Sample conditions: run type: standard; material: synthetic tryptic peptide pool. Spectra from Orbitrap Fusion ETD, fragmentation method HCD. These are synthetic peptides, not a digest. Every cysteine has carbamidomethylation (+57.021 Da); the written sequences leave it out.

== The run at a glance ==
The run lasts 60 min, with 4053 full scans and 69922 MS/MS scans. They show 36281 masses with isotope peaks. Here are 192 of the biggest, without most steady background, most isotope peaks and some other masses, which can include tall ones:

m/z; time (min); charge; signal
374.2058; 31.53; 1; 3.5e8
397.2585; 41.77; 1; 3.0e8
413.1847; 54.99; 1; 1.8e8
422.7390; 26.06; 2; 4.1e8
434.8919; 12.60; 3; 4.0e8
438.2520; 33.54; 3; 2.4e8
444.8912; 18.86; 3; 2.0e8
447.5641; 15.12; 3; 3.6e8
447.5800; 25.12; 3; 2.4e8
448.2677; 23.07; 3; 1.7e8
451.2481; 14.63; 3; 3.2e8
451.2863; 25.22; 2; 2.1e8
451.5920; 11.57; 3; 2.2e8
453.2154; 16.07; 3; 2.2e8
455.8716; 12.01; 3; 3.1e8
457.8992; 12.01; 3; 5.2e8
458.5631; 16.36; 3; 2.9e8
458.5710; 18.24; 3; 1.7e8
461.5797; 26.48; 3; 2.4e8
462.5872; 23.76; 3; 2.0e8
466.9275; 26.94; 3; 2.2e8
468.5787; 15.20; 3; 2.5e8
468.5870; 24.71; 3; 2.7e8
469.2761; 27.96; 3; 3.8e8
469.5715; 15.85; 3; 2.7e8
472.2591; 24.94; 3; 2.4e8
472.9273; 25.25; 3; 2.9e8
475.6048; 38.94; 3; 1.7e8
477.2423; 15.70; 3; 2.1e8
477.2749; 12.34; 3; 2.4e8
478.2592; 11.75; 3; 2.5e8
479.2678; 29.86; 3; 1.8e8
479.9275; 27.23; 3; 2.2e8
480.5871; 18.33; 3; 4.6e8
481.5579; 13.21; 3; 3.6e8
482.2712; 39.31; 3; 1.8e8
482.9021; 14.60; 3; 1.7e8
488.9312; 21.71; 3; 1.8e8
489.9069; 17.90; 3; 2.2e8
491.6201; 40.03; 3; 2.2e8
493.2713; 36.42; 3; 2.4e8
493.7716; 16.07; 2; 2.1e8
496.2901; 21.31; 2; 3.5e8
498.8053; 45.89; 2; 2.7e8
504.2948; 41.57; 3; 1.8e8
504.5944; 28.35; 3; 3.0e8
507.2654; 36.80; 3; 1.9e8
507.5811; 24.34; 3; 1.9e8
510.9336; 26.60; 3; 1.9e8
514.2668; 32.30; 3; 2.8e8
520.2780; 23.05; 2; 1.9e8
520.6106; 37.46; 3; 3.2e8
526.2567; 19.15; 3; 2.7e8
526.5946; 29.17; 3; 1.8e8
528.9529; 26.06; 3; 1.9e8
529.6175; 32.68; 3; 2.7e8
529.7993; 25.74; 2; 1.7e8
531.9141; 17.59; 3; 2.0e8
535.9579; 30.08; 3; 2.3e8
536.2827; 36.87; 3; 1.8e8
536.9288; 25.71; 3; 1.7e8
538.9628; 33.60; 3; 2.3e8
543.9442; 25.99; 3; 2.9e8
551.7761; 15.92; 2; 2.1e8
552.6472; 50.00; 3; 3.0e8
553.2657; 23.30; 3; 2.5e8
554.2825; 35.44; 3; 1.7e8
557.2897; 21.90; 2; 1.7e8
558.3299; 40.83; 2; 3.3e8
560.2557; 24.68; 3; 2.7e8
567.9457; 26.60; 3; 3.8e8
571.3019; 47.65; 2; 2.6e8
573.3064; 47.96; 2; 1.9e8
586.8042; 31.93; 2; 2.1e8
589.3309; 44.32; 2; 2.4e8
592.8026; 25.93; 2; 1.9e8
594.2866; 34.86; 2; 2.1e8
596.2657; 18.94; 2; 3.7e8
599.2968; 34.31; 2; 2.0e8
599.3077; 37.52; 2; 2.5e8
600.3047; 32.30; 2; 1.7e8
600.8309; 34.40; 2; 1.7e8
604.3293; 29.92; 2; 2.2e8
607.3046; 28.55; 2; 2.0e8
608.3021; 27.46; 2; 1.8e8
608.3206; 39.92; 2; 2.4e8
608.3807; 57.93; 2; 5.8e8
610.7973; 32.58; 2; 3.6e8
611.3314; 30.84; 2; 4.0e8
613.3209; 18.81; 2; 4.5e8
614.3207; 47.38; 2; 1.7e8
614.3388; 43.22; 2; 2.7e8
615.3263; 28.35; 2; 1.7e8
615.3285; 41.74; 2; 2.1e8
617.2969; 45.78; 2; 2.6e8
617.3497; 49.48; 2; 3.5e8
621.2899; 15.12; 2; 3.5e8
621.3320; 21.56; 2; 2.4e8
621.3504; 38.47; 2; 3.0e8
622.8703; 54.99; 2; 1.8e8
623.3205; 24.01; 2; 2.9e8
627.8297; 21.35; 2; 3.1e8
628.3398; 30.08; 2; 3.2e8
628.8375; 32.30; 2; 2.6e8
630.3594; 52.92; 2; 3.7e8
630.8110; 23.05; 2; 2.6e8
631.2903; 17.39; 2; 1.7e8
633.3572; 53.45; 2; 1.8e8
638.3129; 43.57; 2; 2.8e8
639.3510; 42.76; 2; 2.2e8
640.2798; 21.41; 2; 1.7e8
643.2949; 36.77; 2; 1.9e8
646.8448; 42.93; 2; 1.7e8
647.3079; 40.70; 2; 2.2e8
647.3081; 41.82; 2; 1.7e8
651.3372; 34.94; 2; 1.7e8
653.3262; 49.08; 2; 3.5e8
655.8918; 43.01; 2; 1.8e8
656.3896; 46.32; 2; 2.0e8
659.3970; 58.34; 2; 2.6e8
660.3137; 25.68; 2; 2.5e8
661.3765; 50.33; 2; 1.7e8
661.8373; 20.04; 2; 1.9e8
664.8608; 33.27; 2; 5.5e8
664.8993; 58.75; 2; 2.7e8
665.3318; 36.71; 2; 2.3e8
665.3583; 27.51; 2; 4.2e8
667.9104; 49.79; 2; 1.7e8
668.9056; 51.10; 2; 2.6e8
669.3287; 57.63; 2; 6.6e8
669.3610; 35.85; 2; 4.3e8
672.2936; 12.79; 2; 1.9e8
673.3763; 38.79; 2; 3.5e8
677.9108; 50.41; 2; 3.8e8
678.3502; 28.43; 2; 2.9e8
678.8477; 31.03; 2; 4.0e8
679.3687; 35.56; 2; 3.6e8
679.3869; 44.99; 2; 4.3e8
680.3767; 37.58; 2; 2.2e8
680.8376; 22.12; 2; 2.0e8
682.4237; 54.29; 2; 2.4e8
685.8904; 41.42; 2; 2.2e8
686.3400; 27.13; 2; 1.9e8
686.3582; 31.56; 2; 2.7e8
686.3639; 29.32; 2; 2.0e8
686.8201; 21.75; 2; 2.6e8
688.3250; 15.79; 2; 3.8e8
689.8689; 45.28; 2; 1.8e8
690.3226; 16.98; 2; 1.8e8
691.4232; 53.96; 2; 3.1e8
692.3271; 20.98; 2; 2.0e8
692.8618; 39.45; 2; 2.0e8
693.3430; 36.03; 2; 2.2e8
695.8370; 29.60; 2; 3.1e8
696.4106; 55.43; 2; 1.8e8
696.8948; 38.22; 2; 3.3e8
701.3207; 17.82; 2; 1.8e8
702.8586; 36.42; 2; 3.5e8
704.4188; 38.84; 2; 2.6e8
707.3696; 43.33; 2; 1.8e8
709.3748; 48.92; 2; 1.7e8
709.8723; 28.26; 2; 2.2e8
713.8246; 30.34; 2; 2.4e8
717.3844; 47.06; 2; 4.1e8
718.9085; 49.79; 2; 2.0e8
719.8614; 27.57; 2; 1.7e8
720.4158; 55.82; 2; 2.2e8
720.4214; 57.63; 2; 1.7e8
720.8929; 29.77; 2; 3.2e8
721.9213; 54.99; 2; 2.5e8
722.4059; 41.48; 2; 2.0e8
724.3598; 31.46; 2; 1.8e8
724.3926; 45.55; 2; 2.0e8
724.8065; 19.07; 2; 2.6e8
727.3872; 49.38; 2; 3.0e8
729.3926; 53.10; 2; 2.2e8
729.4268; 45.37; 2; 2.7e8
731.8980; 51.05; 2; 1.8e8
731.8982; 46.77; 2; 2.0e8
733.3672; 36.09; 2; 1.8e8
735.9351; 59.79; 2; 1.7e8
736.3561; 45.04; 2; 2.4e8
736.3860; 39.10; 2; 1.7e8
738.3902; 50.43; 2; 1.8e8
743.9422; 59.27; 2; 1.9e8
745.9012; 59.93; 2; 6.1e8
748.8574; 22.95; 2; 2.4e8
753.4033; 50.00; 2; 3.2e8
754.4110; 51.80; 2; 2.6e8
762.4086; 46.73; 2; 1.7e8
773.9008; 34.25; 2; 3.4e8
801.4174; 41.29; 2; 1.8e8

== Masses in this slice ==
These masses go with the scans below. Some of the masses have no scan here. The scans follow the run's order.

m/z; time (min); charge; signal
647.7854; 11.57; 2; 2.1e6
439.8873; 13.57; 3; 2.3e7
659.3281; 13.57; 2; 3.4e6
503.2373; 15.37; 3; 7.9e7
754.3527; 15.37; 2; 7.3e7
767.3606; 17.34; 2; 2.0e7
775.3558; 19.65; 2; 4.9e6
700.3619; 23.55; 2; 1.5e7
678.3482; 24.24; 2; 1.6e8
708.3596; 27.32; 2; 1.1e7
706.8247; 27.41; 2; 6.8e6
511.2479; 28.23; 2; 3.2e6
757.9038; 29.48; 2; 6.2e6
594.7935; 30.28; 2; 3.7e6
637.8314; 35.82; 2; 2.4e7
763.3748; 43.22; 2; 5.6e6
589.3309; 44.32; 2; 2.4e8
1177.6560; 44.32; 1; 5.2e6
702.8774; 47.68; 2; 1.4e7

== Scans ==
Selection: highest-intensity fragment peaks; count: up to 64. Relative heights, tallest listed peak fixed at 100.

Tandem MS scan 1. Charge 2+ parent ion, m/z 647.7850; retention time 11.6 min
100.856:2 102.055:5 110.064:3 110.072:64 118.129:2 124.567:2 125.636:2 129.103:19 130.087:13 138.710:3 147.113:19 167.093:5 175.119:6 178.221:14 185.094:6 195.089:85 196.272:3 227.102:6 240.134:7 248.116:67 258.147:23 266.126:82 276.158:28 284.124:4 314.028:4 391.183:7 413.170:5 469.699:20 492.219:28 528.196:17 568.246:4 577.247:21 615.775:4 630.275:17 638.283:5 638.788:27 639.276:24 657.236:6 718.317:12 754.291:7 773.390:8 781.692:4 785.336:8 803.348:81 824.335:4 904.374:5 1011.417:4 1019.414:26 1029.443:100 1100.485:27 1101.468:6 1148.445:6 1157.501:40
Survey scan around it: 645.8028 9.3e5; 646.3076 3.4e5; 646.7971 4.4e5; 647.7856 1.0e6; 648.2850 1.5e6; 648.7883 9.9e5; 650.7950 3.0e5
Peptide call: HGAPEPEGEDEK
Confidence in the match: very strong, 99%
Fragment annotation:
mz,ion
1029.443,y_9
195.089,b_2
266.126,b_3
803.348,y_7
248.116,b_3-H2O
110.072,imm H
1157.501,y_11
276.158,y_2
492.219,b_5
638.788,precursor-H2O^2+
1100.485,y_10
1019.414,b_10
639.276,precursor-NH3^2+
258.147,y_2-H2O
577.247,y_5
129.103,y_1-H2O
147.113,y_1
528.196,int(PEGED)
130.087,y_1-NH3
718.317,b_7
785.336,y_7-H2O
391.183,y_3
1148.445,b_11
227.102,int(PE)
657.236,int(PEGEDE)
102.055,imm E
167.093,a_2
413.170,int(EPEG)
904.374,b_9
1011.417,y_9-H2O
284.124,int(PEG)

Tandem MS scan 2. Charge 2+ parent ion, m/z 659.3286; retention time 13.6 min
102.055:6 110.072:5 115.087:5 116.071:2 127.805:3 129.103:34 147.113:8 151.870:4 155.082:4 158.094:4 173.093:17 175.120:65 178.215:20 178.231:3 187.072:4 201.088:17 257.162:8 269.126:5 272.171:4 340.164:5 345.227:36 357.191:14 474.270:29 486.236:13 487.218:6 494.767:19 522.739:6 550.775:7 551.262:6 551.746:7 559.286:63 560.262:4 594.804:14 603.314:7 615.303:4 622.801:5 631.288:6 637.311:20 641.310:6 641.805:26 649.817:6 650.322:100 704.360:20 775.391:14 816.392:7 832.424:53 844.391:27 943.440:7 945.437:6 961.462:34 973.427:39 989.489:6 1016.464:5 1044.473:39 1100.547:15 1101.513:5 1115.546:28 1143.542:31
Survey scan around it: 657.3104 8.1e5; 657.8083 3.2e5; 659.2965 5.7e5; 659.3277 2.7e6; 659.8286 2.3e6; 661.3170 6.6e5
Peptide call: AEREGATEEAVR
Confidence in the match: very strong, 99%
Fragment annotation:
mz,ion
650.322,precursor-H2O^2+
175.120,y_1
559.286,y_10^2+
832.424,y_8
1044.473,b_10
973.427,b_9
345.227,y_3
961.462,y_9
1143.542,b_11
474.270,y_4
1115.546,a_11
844.391,b_8
704.360,y_6
173.093,a_2
201.088,b_2
1100.547,y_10-NH3
357.191,b_3
775.391,y_7
486.236,b_4
257.162,y_2-NH3
550.775,y_10-NH3^2+
943.440,y_9-H2O
816.392,a_8
603.314,y_5
487.218,b_9^2+
522.739,b_10^2+
945.437,a_9
102.055,imm E
340.164,b_3-NH3
1016.464,a_10
615.303,y_11-NH3^2+
158.094,y_1-NH3
187.072,int(EG)

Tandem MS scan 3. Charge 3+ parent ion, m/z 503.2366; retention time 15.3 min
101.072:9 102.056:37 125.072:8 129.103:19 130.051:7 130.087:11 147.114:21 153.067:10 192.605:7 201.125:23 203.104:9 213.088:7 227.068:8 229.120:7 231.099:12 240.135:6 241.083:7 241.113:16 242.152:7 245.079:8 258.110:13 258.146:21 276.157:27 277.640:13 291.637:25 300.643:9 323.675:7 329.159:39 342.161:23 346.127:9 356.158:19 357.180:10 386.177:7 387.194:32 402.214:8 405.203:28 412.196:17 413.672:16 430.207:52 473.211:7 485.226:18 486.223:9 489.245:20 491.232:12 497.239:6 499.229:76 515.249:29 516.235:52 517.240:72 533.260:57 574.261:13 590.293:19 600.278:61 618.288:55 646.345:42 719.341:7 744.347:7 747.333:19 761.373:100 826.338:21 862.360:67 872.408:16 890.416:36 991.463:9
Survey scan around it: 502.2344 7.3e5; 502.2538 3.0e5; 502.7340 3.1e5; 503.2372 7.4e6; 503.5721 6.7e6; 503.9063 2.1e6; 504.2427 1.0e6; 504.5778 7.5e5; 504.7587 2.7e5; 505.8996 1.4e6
Peptide call: RGDTSTEDIQEEK
Confidence in the match: very strong, 99%
Fragment annotation:
mz,ion
761.373,y_6
499.229,b_5-H2O
517.240,b_5
862.360,b_8
600.278,b_6-H2O
533.260,y_4
618.288,b_6
430.207,b_4
516.235,y_4-NH3
646.345,y_5
329.159,b_3
102.056,imm E
890.416,y_7
387.194,y_3-H2O
515.249,y_4-H2O
405.203,y_3
276.157,y_2
201.125,int(DI-CO)
258.146,y_2-H2O
147.114,y_1
489.245,a_5
129.103,y_1-H2O
747.333,b_7
590.293,a_6
412.196,b_4-H2O
872.408,y_7-H2O
258.110,int(QE)
231.099,int(TE)
130.087,y_1-NH3
357.180,int(DIQ)
203.104,y_3^2+
991.463,y_8
346.127,int(TED)
486.223,int(EDIQ)
300.643,b_6-H2O^2+
101.072,imm Q
402.214,a_4
245.079,int(ED)
227.068,int(ED-H2O)
744.347,y_6-NH3
229.120,int(DI)
242.152,int(IQ)
213.088,int(TE-H2O)
719.341,a_7
323.675,y_5^2+
497.239,precursor-H2O^3+

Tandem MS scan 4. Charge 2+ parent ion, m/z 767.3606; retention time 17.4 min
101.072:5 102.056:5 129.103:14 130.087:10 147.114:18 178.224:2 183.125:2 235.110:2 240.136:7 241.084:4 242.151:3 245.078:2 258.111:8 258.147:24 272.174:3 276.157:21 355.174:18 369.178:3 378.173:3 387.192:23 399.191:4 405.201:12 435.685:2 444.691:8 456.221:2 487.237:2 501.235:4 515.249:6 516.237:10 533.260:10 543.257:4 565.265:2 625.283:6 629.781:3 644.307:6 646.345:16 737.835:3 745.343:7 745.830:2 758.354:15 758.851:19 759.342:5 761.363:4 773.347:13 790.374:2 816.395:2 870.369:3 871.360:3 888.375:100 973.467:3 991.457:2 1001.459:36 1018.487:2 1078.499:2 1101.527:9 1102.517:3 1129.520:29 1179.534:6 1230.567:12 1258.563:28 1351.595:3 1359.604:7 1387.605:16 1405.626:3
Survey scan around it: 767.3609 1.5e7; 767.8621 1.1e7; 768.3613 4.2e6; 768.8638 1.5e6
Relative to scan 3, this peptide measures about 26.02 Da heavier. The peaks in common include that scan's y_1, y_2, y_3, y_4, y_5 and y_8. Moved by the same mass: scan 3's b_3 to 355.174, b_4 to 456.221, b_5 to 543.257, b_6 to 644.307, b_7 to 773.347.
Peptide call: (+26)-RGDTSTEDIQEEK
Confidence in the match: strong, 85%
Fragment annotation:
mz,ion
888.375,b_8
1001.459,b_9
1129.520,b_10
1258.563,b_11
258.147,y_2-H2O
387.192,y_3-H2O
276.157,y_2
758.851,precursor-NH3^2+
147.114,y_1
355.174,b_3
646.345,y_5
1387.605,b_12
758.354,precursor-H2O^2+
129.103,y_1-H2O
773.347,b_7
405.201,y_3
1230.567,a_11
516.237,y_4-NH3
533.260,y_4
130.087,y_1-NH3
1101.527,a_10
258.111,int(QE)
444.691,b_8^2+
1359.604,a_12
745.343,a_7
1179.534,y_10
515.249,y_4-H2O
644.307,b_6
759.342,precursor-NH3^2+ 13C
101.072,imm Q
102.056,imm E
543.257,b_5
501.235,b_9^2+
973.467,a_9
1351.595,y_12
870.369,b_8-H2O
242.151,int(IQ)
1102.517,a_10 13C
629.781,b_11^2+
378.173,b_7-H2O^2+
991.457,y_8
183.125,b_1
1078.499,y_9
245.078,int(ED)
565.265,b_10^2+
435.685,b_8-H2O^2+
456.221,b_4

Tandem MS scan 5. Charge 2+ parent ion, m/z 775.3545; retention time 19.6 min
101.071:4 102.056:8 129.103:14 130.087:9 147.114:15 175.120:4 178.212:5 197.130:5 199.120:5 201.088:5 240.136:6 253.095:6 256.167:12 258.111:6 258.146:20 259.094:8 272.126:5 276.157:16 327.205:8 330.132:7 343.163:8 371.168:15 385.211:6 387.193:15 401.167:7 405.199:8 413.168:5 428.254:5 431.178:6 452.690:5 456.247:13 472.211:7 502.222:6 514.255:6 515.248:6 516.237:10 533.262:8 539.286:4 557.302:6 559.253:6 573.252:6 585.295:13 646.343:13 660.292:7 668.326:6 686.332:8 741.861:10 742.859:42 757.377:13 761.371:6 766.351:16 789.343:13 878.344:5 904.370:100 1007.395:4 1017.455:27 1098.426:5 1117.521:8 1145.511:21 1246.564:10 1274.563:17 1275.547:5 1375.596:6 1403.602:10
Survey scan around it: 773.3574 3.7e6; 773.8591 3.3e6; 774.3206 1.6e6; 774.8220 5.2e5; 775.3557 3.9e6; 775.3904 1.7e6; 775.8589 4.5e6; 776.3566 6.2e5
Against scan 3, the neutral mass is about 42.01 Da heavier. The peaks in common include that scan's y_1, y_2, y_3, y_4, y_5 and y_6. Moved by the same mass: scan 3's b_3 to 371.168, b_4 to 472.211, b_5 to 559.253, b_6 to 660.292, b_7 to 789.343.
Peptide call: (ac)-RGDTSTEDIQEEK
Confidence in the match: moderate, 80%
Fragment annotation:
mz,ion
904.370,b_8
1017.455,b_9
1145.511,b_10
258.146,y_2-H2O
1274.563,b_11
276.157,y_2
766.351,precursor-H2O^2+
147.114,y_1
387.193,y_3-H2O
371.168,b_3
129.103,y_1-H2O
646.343,y_5
789.343,b_7
1246.564,a_11
1403.602,b_12
516.237,y_4-NH3
130.087,y_1-NH3
533.262,y_4
259.094,int(EE)
405.199,y_3
102.056,imm E
1117.521,a_10
660.292,b_6
472.211,b_4
258.111,int(QE)
761.371,y_6
573.252,b_10^2+
1375.596,a_12
559.253,b_5
515.248,y_4-H2O
1275.547,b_11 13C
452.690,b_8^2+
199.120,b_1
101.071,imm Q

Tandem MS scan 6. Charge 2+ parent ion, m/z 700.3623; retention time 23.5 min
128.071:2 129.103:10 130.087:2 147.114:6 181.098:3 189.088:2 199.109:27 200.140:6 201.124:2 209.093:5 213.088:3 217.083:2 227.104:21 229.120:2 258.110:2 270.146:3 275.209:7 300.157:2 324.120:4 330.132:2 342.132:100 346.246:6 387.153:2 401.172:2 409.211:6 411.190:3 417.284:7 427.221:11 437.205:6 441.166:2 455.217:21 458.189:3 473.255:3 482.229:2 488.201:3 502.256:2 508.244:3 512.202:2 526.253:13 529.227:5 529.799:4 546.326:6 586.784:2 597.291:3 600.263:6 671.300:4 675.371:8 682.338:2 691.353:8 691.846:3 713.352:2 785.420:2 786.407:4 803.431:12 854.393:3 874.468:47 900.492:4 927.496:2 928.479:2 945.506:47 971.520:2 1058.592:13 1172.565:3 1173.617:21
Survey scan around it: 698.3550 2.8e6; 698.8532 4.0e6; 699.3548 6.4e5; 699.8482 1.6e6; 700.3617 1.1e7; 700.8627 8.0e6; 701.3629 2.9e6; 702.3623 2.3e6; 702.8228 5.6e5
Peptide call: (+26)-EADLAAQEEAAKK
Confidence in the match: strong, 85%
Fragment annotation:
mz,ion
342.132,b_3
874.468,y_8
945.506,y_9
199.109,a_2
455.217,b_4
1173.617,y_11
227.104,b_2
526.253,b_5
1058.592,y_10
803.431,y_7
427.221,a_4
129.103,y_1-H2O
675.371,y_6
691.353,precursor-H2O^2+
275.209,y_2
417.284,y_4
346.246,y_3
200.140,int(AK)
147.114,y_1
546.326,y_5
437.205,b_4-H2O
209.093,b_2-H2O
786.407,y_7-NH3
324.120,b_3-H2O
529.799,y_10^2+
691.846,precursor-NH3^2+
508.244,b_5-H2O
597.291,b_6
458.189,int(AQEE)
473.255,y_9^2+
854.393,b_8
785.420,y_7-H2O
300.157,int(ADL)
128.071,a_1
130.087,y_1-NH3
387.153,int(QEE)
201.124,int(DL-CO)
330.132,int(EEA)
928.479,y_9-NH3
258.110,int(QE)
401.172,int(EEAA)
927.496,y_9-H2O
229.120,int(DL)

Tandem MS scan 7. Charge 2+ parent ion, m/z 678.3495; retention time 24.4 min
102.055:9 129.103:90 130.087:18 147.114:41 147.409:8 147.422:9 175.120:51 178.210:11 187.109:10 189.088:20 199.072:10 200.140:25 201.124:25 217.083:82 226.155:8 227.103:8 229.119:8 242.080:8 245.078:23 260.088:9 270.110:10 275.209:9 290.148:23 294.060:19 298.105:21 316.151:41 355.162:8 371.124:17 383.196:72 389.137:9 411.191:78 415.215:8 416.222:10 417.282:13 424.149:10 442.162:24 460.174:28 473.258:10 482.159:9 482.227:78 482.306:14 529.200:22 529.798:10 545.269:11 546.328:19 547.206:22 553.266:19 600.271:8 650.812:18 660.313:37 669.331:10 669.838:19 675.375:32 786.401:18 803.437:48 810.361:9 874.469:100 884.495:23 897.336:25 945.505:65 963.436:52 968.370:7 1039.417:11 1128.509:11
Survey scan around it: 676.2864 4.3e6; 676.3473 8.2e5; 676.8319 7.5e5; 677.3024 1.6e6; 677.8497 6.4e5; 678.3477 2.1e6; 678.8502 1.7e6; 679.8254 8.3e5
Compared with scan 6, this peptide measures about 44.03 Da lighter. Recurring here: scan 6's y_4, y_5, y_6, y_7, y_8, y_9, y_9^2+ and y_10^2+. Shifted by that mass: that scan's b_3 to 298.105, b_4 to 411.191, b_5 to 482.227, b_6 to 553.266, b_8 to 810.361.
Peptide call: EAD(-h2o)LAAQEEAAKK
Confidence in the match: weak, 60%
Alternatives: E(-h2o)ADLAAQEEAAKK [very weak, 30%]
Fragment annotation, assuming the first:
mz,ion
874.469,y_8
129.103,y_1-H2O
411.191,b_4
482.227,b_5
383.196,a_4
945.505,y_9
803.437,y_7
147.114,y_1
675.375,y_6
200.140,int(AK)
298.105,b_3
546.328,y_5
669.838,precursor-NH3^2+
553.266,b_6
786.401,y_7-NH3
130.087,y_1-NH3
417.282,y_4
473.258,y_9^2+
270.110,a_3
529.798,y_10^2+
275.209,y_2
810.361,b_8
102.055,a_1

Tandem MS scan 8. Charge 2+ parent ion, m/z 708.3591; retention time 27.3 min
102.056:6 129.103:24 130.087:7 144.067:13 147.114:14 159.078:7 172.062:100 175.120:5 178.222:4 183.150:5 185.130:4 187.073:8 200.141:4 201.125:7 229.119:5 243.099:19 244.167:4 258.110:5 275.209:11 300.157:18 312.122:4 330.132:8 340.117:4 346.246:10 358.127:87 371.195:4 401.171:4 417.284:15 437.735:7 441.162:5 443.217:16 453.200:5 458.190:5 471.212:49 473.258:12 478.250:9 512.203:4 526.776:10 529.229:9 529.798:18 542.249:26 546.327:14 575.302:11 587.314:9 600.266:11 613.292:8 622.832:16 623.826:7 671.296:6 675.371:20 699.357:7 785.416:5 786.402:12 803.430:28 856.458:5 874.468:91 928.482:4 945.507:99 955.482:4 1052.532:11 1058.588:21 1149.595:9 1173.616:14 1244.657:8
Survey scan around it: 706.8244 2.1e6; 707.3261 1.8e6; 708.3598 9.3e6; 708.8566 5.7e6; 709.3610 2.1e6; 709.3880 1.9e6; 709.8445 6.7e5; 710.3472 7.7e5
Relative to scan 6, this peptide measures about 15.99 Da heavier. Shared peaks include that scan's y_6, y_7, y_8, y_9, y_9^2+, y_10, y_10^2+ and y_11. Moved by the same mass: that scan's b_2 to 243.099, b_3 to 358.127, b_4 to 471.212, b_5 to 542.249, b_6 to 613.292.
Peptide call: (ac)-EADLAAQEEAAKK
Confidence in the match: strong, 90%
Fragment annotation:
mz,ion
172.062,b_1
945.507,y_9
874.468,y_8
358.127,b_3
471.212,b_4
803.430,y_7
542.249,b_5
129.103,y_1-H2O
1058.588,y_10
675.371,y_6
243.099,b_2
529.798,y_10^2+
300.157,int(ADL)
443.217,a_4
622.832,y_12^2+
417.284,y_4
1173.616,y_11
147.114,y_1
546.327,y_5
144.067,a_1
473.258,y_9^2+
786.402,y_7-NH3
275.209,y_2
346.246,y_3
587.314,y_11^2+
187.073,int(AD)
613.292,b_6
1244.657,y_12
330.132,a_3
699.357,precursor-H2O^2+
437.735,y_8^2+
159.078,int(AD-CO)
130.087,y_1-NH3
201.125,int(DL-CO)
102.056,imm E
458.190,int(AQEE)
785.416,y_7-H2O
229.119,int(DL)
453.200,b_4-H2O
856.458,y_8-H2O
258.110,int(QE)
185.130,int(LA)
200.141,int(AK)
371.195,int(ADLA)
928.482,y_9-NH3
340.117,b_3-H2O
401.171,int(EEAA)

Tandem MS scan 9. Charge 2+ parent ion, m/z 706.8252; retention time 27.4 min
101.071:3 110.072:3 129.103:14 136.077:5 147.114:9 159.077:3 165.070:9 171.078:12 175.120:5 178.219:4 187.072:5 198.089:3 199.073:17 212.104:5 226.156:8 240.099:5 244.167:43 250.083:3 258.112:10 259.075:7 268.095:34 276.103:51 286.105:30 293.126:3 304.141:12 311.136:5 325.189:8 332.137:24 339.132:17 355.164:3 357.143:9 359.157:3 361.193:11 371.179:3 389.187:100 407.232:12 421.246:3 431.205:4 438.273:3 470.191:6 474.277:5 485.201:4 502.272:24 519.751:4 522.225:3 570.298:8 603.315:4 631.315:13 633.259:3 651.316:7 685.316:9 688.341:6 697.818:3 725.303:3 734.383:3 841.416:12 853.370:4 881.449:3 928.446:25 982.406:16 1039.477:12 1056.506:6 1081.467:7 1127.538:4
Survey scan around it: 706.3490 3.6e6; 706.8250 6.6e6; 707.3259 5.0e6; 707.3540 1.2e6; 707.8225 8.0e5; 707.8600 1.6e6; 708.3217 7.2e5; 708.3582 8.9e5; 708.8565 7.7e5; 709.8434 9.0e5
Peptide call: (+26)-DGSAQSGVDYYPK
Confidence in the match: strong, 85%
Fragment annotation:
mz,ion
244.167,y_2
268.095,b_3-H2O
286.105,b_3
928.446,y_8
339.132,b_4-H2O
199.073,b_2
129.103,y_1-H2O
407.232,y_3
1039.477,y_9-NH3
171.078,a_2
841.416,y_7
258.112,a_3
685.316,y_5
357.143,b_4
147.114,y_1
226.156,y_2-H2O
570.298,y_4
1056.506,y_9
136.077,imm Y
519.751,y_9-H2O^2+
1127.538,y_10
485.201,b_5
159.077,int(SA)
101.071,imm Q
359.157,int(SGVD)
697.818,precursor-H2O^2+

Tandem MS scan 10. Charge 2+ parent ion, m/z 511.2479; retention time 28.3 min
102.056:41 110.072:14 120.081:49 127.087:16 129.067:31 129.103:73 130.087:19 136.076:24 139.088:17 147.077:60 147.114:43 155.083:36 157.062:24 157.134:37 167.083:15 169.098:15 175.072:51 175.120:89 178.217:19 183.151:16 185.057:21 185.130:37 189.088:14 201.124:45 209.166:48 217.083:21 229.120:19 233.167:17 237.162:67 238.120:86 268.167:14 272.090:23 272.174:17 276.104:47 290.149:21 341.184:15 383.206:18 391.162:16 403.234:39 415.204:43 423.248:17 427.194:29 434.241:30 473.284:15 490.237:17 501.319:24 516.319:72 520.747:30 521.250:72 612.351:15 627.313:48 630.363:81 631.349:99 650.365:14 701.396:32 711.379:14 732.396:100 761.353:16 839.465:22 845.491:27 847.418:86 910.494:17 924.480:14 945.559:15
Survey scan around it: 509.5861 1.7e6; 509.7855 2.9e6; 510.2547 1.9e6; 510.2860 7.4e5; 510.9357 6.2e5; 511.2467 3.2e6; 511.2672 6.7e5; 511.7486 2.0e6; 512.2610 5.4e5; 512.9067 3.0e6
Peptide call: SSDTDLLDR
Confidence in the match: very strong, 99%
Fragment annotation:
mz,ion
732.396,y_6
631.349,y_5
175.120,y_1
847.418,y_7
516.319,y_4
147.077,a_2
175.072,b_2
403.234,y_3
157.062,b_2-H2O
272.090,b_3-H2O
290.149,y_2

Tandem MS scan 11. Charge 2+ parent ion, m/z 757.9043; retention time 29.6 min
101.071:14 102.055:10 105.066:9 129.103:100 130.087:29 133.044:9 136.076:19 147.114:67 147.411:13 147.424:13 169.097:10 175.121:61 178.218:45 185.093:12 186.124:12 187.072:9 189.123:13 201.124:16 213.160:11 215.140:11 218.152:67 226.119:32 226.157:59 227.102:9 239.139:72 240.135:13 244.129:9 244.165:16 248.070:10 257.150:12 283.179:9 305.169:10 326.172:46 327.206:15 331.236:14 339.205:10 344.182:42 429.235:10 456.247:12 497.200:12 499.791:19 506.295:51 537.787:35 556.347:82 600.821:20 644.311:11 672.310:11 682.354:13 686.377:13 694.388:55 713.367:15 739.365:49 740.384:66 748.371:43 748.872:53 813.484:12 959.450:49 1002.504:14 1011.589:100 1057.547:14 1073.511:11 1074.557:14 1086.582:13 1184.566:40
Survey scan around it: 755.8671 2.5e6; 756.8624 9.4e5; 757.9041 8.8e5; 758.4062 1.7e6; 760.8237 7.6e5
Peptide call: (ac)-TLSCPTKEPQIAK
Confidence in the match: strong, 90%
Fragment annotation:
mz,ion
129.103,y_1-H2O
1011.589,y_9
556.347,y_5
239.139,b_2-H2O
147.114,y_1
218.152,y_2
506.295,y_9^2+
959.450,b_8
326.172,b_3-H2O
344.182,b_3
1184.566,b_10
226.119,int(PQ)
130.087,y_1-NH3
201.124,y_2-NH3
327.206,int(PTK)
101.071,imm Q
331.236,y_3
686.377,y_12^2+
257.150,b_2
813.484,y_7
456.247,int(PTKE)
102.055,imm E
339.205,int(PQI)
248.070,int(SC)
227.102,int(EP)
133.044,imm C(cam)

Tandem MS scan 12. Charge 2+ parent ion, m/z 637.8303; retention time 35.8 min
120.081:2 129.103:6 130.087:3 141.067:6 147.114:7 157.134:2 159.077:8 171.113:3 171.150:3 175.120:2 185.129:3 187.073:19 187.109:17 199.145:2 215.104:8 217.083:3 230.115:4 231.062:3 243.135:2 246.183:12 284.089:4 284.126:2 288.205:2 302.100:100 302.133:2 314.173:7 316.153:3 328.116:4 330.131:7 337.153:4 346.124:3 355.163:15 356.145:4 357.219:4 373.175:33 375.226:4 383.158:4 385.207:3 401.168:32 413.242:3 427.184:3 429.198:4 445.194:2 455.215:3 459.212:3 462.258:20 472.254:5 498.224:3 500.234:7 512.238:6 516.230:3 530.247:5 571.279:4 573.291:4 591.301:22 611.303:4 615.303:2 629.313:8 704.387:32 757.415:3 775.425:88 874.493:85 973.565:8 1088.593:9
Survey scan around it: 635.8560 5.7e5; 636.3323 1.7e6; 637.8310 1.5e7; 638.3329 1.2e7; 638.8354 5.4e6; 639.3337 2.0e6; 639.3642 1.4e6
Peptide call: ADDVVAIESEVK
Confidence in the match: very strong, 99%
Fragment annotation:
mz,ion
302.100,b_3
775.425,y_7
874.493,y_8
373.175,a_4
704.387,y_6
401.168,b_4
591.301,y_5
462.258,y_4
187.073,b_2
187.109,int(DV-CO)
246.183,y_2
1088.593,y_10
215.104,int(DV)
973.565,y_9
629.313,precursor-NH3^2+
159.077,a_2
314.173,int(DVV)
147.114,y_1
330.131,int(DDV)
500.234,b_5
129.103,y_1-H2O
375.226,y_3
429.198,int(DDVV)
383.158,b_4-H2O
573.291,y_5-H2O
328.116,int(ESE-H2O)
357.219,y_3-H2O
571.279,b_6
284.089,b_3-H2O
185.129,int(AI)
346.124,int(ESE)
385.207,int(DVVA)
217.083,int(ES)
171.113,int(VA)
459.212,int(IESE)
171.150,int(VV-CO)
413.242,int(VAIE)
130.087,y_1-NH3
757.415,y_7-H2O
231.062,int(DD)
316.153,int(SEV)
243.135,int(IE)
157.134,int(AI-CO)
445.194,int(ESEV)
199.145,int(VV)

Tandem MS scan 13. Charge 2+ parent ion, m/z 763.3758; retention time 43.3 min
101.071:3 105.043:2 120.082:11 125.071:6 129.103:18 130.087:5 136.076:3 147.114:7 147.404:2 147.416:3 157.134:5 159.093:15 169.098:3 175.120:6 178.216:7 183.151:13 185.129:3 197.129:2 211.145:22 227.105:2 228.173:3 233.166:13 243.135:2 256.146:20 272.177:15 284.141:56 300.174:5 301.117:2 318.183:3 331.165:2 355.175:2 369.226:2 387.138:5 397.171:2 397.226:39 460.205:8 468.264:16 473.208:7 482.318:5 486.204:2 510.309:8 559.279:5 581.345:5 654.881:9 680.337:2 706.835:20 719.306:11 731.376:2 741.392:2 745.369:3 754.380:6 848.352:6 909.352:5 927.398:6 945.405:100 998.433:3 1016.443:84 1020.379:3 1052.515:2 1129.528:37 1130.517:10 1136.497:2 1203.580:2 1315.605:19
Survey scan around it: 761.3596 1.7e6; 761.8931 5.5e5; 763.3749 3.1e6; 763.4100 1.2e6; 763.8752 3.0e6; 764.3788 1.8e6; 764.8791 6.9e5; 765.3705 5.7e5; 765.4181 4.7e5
Peptide call: IPWIAPECVED(-h2o)SK
Confidence in the match: weak, 50%
Alternatives: IPWIAPECVEDS(-h2o)K [very weak, 30%]; IPWIAPECVE(-h2o)DSK [very weak, 10%]
Fragment annotation, assuming the first:
mz,ion
945.405,y_8
1016.443,y_9
284.141,int(PW)
397.226,b_3
1129.528,y_10
211.145,b_2
706.835,y_12^2+
256.146,int(PW-CO)
1315.605,y_11
129.103,y_1-H2O
468.264,int(PWIA)
159.093,imm W
272.177,int(WI-CO)
183.151,a_2
719.306,y_6
1130.517,y_10 13C
460.205,y_4
510.309,b_4
473.208,y_8^2+
147.114,y_1
848.352,y_7
927.398,y_8-H2O
559.279,y_5
157.134,int(IA-CO)
130.087,y_1-NH3
387.138,int(PEC)
482.318,a_4
581.345,b_5
300.174,int(WI)
998.433,y_9-H2O
169.098,int(AP)
185.129,int(IA)
486.204,int(PECV)
331.165,y_3
227.105,int(PE)

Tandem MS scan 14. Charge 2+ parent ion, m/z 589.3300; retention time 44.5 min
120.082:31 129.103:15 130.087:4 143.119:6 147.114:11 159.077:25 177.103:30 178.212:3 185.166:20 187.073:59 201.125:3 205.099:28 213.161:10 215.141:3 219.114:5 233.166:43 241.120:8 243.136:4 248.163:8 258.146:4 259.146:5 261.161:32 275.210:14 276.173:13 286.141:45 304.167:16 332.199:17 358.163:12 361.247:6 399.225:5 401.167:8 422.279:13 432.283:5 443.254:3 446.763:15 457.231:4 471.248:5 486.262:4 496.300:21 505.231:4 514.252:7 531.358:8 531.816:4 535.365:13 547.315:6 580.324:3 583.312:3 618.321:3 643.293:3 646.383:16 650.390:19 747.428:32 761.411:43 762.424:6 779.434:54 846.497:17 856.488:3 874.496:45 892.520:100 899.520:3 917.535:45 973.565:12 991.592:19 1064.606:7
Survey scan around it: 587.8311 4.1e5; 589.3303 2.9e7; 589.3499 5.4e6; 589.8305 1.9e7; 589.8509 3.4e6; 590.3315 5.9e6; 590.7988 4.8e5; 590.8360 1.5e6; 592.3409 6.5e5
Peptide call: DAVLEDIFKK
Confidence in the match: very strong, 99%
Fragment annotation:
mz,ion
892.520,y_7
187.073,b_2
779.434,y_6
286.141,b_3
233.166,int(IF-CO)
261.161,int(IF)
120.082,imm F
159.077,a_2
496.300,y_8^2+
185.166,int(VL-CO)
991.592,y_8
650.390,y_5
446.763,y_7^2+
129.103,y_1-H2O
275.210,y_2
276.173,int(FK)
422.279,y_3
535.365,y_4
358.163,int(LED)
147.114,y_1
213.161,int(VL)
399.225,b_4
471.248,int(LEDI)
130.087,y_1-NH3
258.146,a_3
243.136,int(LE)
505.231,int(EDIF)
531.816,y_9^2+
457.231,int(VLED)
643.293,b_6
580.324,precursor-H2O^2+
215.141,int(LE-CO)

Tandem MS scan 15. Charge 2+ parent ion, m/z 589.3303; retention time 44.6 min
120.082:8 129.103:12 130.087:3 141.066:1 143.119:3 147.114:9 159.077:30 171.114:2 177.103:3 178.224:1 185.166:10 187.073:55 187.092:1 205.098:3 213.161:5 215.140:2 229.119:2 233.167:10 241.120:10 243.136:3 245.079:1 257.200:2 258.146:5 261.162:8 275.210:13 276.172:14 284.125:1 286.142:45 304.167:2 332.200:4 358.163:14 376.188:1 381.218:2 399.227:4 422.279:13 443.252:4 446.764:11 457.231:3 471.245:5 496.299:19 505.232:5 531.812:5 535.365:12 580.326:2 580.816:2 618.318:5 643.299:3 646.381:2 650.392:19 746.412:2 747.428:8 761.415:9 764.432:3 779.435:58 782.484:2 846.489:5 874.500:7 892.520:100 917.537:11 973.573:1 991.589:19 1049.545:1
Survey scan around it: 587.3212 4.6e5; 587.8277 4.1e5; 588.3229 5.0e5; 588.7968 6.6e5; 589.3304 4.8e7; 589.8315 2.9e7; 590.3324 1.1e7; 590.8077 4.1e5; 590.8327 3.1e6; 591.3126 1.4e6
The same precursor as scan 14 and at about the same time. The peaks in common include scan 14's y_4, y_5, y_6, y_7, y_7^2+, y_8, y_8^2+ and y_9^2+.
Peptide call: DAVLEDIFKK
Confidence in the match: very strong, 99%
Fragment annotation:
mz,ion
892.520,y_7
779.435,y_6
187.073,b_2
286.142,b_3
159.077,a_2
650.392,y_5
496.299,y_8^2+
991.589,y_8
358.163,int(LED)
276.172,int(FK)
422.279,y_3
275.210,y_2
129.103,y_1-H2O
535.365,y_4
446.764,y_7^2+
185.166,int(VL-CO)
233.167,int(IF-CO)
147.114,y_1
120.082,imm F
261.162,int(IF)
213.161,int(VL)
471.245,int(LEDI)
258.146,a_3
531.812,y_9^2+
505.232,int(EDIF)
399.227,b_4
457.231,int(VLED)
130.087,y_1-NH3
143.119,int(AV-CO)
243.136,int(LE)
643.299,b_6
171.114,int(AV)
257.200,y_2-H2O
580.326,precursor-H2O^2+
229.119,int(DI)
215.140,int(LE-CO)
580.816,precursor-NH3^2+
381.218,b_4-H2O
973.573,y_8-H2O
245.079,int(ED)
376.188,int(DIF)

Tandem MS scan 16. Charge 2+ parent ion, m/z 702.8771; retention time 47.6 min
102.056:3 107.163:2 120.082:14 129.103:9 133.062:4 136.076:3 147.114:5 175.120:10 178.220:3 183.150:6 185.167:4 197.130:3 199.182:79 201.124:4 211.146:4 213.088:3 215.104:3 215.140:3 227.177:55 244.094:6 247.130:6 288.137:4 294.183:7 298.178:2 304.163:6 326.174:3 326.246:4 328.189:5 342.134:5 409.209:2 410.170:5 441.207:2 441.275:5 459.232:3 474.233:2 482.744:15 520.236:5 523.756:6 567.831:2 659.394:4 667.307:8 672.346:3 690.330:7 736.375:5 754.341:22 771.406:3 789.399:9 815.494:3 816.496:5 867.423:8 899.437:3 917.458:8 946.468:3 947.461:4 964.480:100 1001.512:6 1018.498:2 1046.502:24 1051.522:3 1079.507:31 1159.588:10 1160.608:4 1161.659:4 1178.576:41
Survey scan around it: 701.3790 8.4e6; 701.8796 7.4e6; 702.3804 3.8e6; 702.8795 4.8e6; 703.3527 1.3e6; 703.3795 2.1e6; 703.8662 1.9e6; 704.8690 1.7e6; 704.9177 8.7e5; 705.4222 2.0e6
Peptide call: IIVDPLSFSEER
Confidence in the match: very strong, 99%
Fragment annotation:
mz,ion
964.480,y_8
199.182,a_2
227.177,b_2
1178.576,y_10
1079.507,y_9
754.341,y_6
482.744,y_8^2+
120.082,imm F
175.120,y_1
667.307,y_5
867.423,y_7
304.163,y_2
183.150,int(PL-CO)
520.236,y_4
328.189,int(IVD)
441.275,b_4
211.146,int(PL)
326.246,b_3
201.124,int(LS)
947.461,y_8-NH3
213.088,int(DP)
102.056,imm E
326.174,int(DPL)
215.104,int(VD)
946.468,y_8-H2O
298.178,int(PLS)
474.233,y_8-NH3^2+

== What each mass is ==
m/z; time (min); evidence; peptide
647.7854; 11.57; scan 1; HGAPEPEGEDEK
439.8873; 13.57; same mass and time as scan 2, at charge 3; AEREGATEEAVR
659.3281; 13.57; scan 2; AEREGATEEAVR
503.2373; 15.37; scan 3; RGDTSTEDIQEEK
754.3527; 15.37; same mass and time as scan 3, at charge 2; RGDTSTEDIQEEK
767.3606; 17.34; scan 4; (+26)-RGDTSTEDIQEEK
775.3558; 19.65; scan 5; (ac)-RGDTSTEDIQEEK (uncertain)
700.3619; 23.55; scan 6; (+26)-EADLAAQEEAAKK
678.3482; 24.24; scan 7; EAD(-h2o)LAAQEEAAKK (site uncertain)
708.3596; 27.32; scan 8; (ac)-EADLAAQEEAAKK
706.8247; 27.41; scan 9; (+26)-DGSAQSGVDYYPK
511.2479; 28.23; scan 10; SSDTDLLDR
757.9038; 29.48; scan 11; (ac)-TLSCPTKEPQIAK
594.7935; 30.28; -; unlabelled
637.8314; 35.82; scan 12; ADDVVAIESEVK
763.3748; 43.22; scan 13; IPWIAPECVED(-h2o)SK (site uncertain)
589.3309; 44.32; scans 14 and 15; DAVLEDIFKK
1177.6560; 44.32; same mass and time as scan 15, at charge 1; DAVLEDIFKK
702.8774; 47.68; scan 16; IIVDPLSFSEER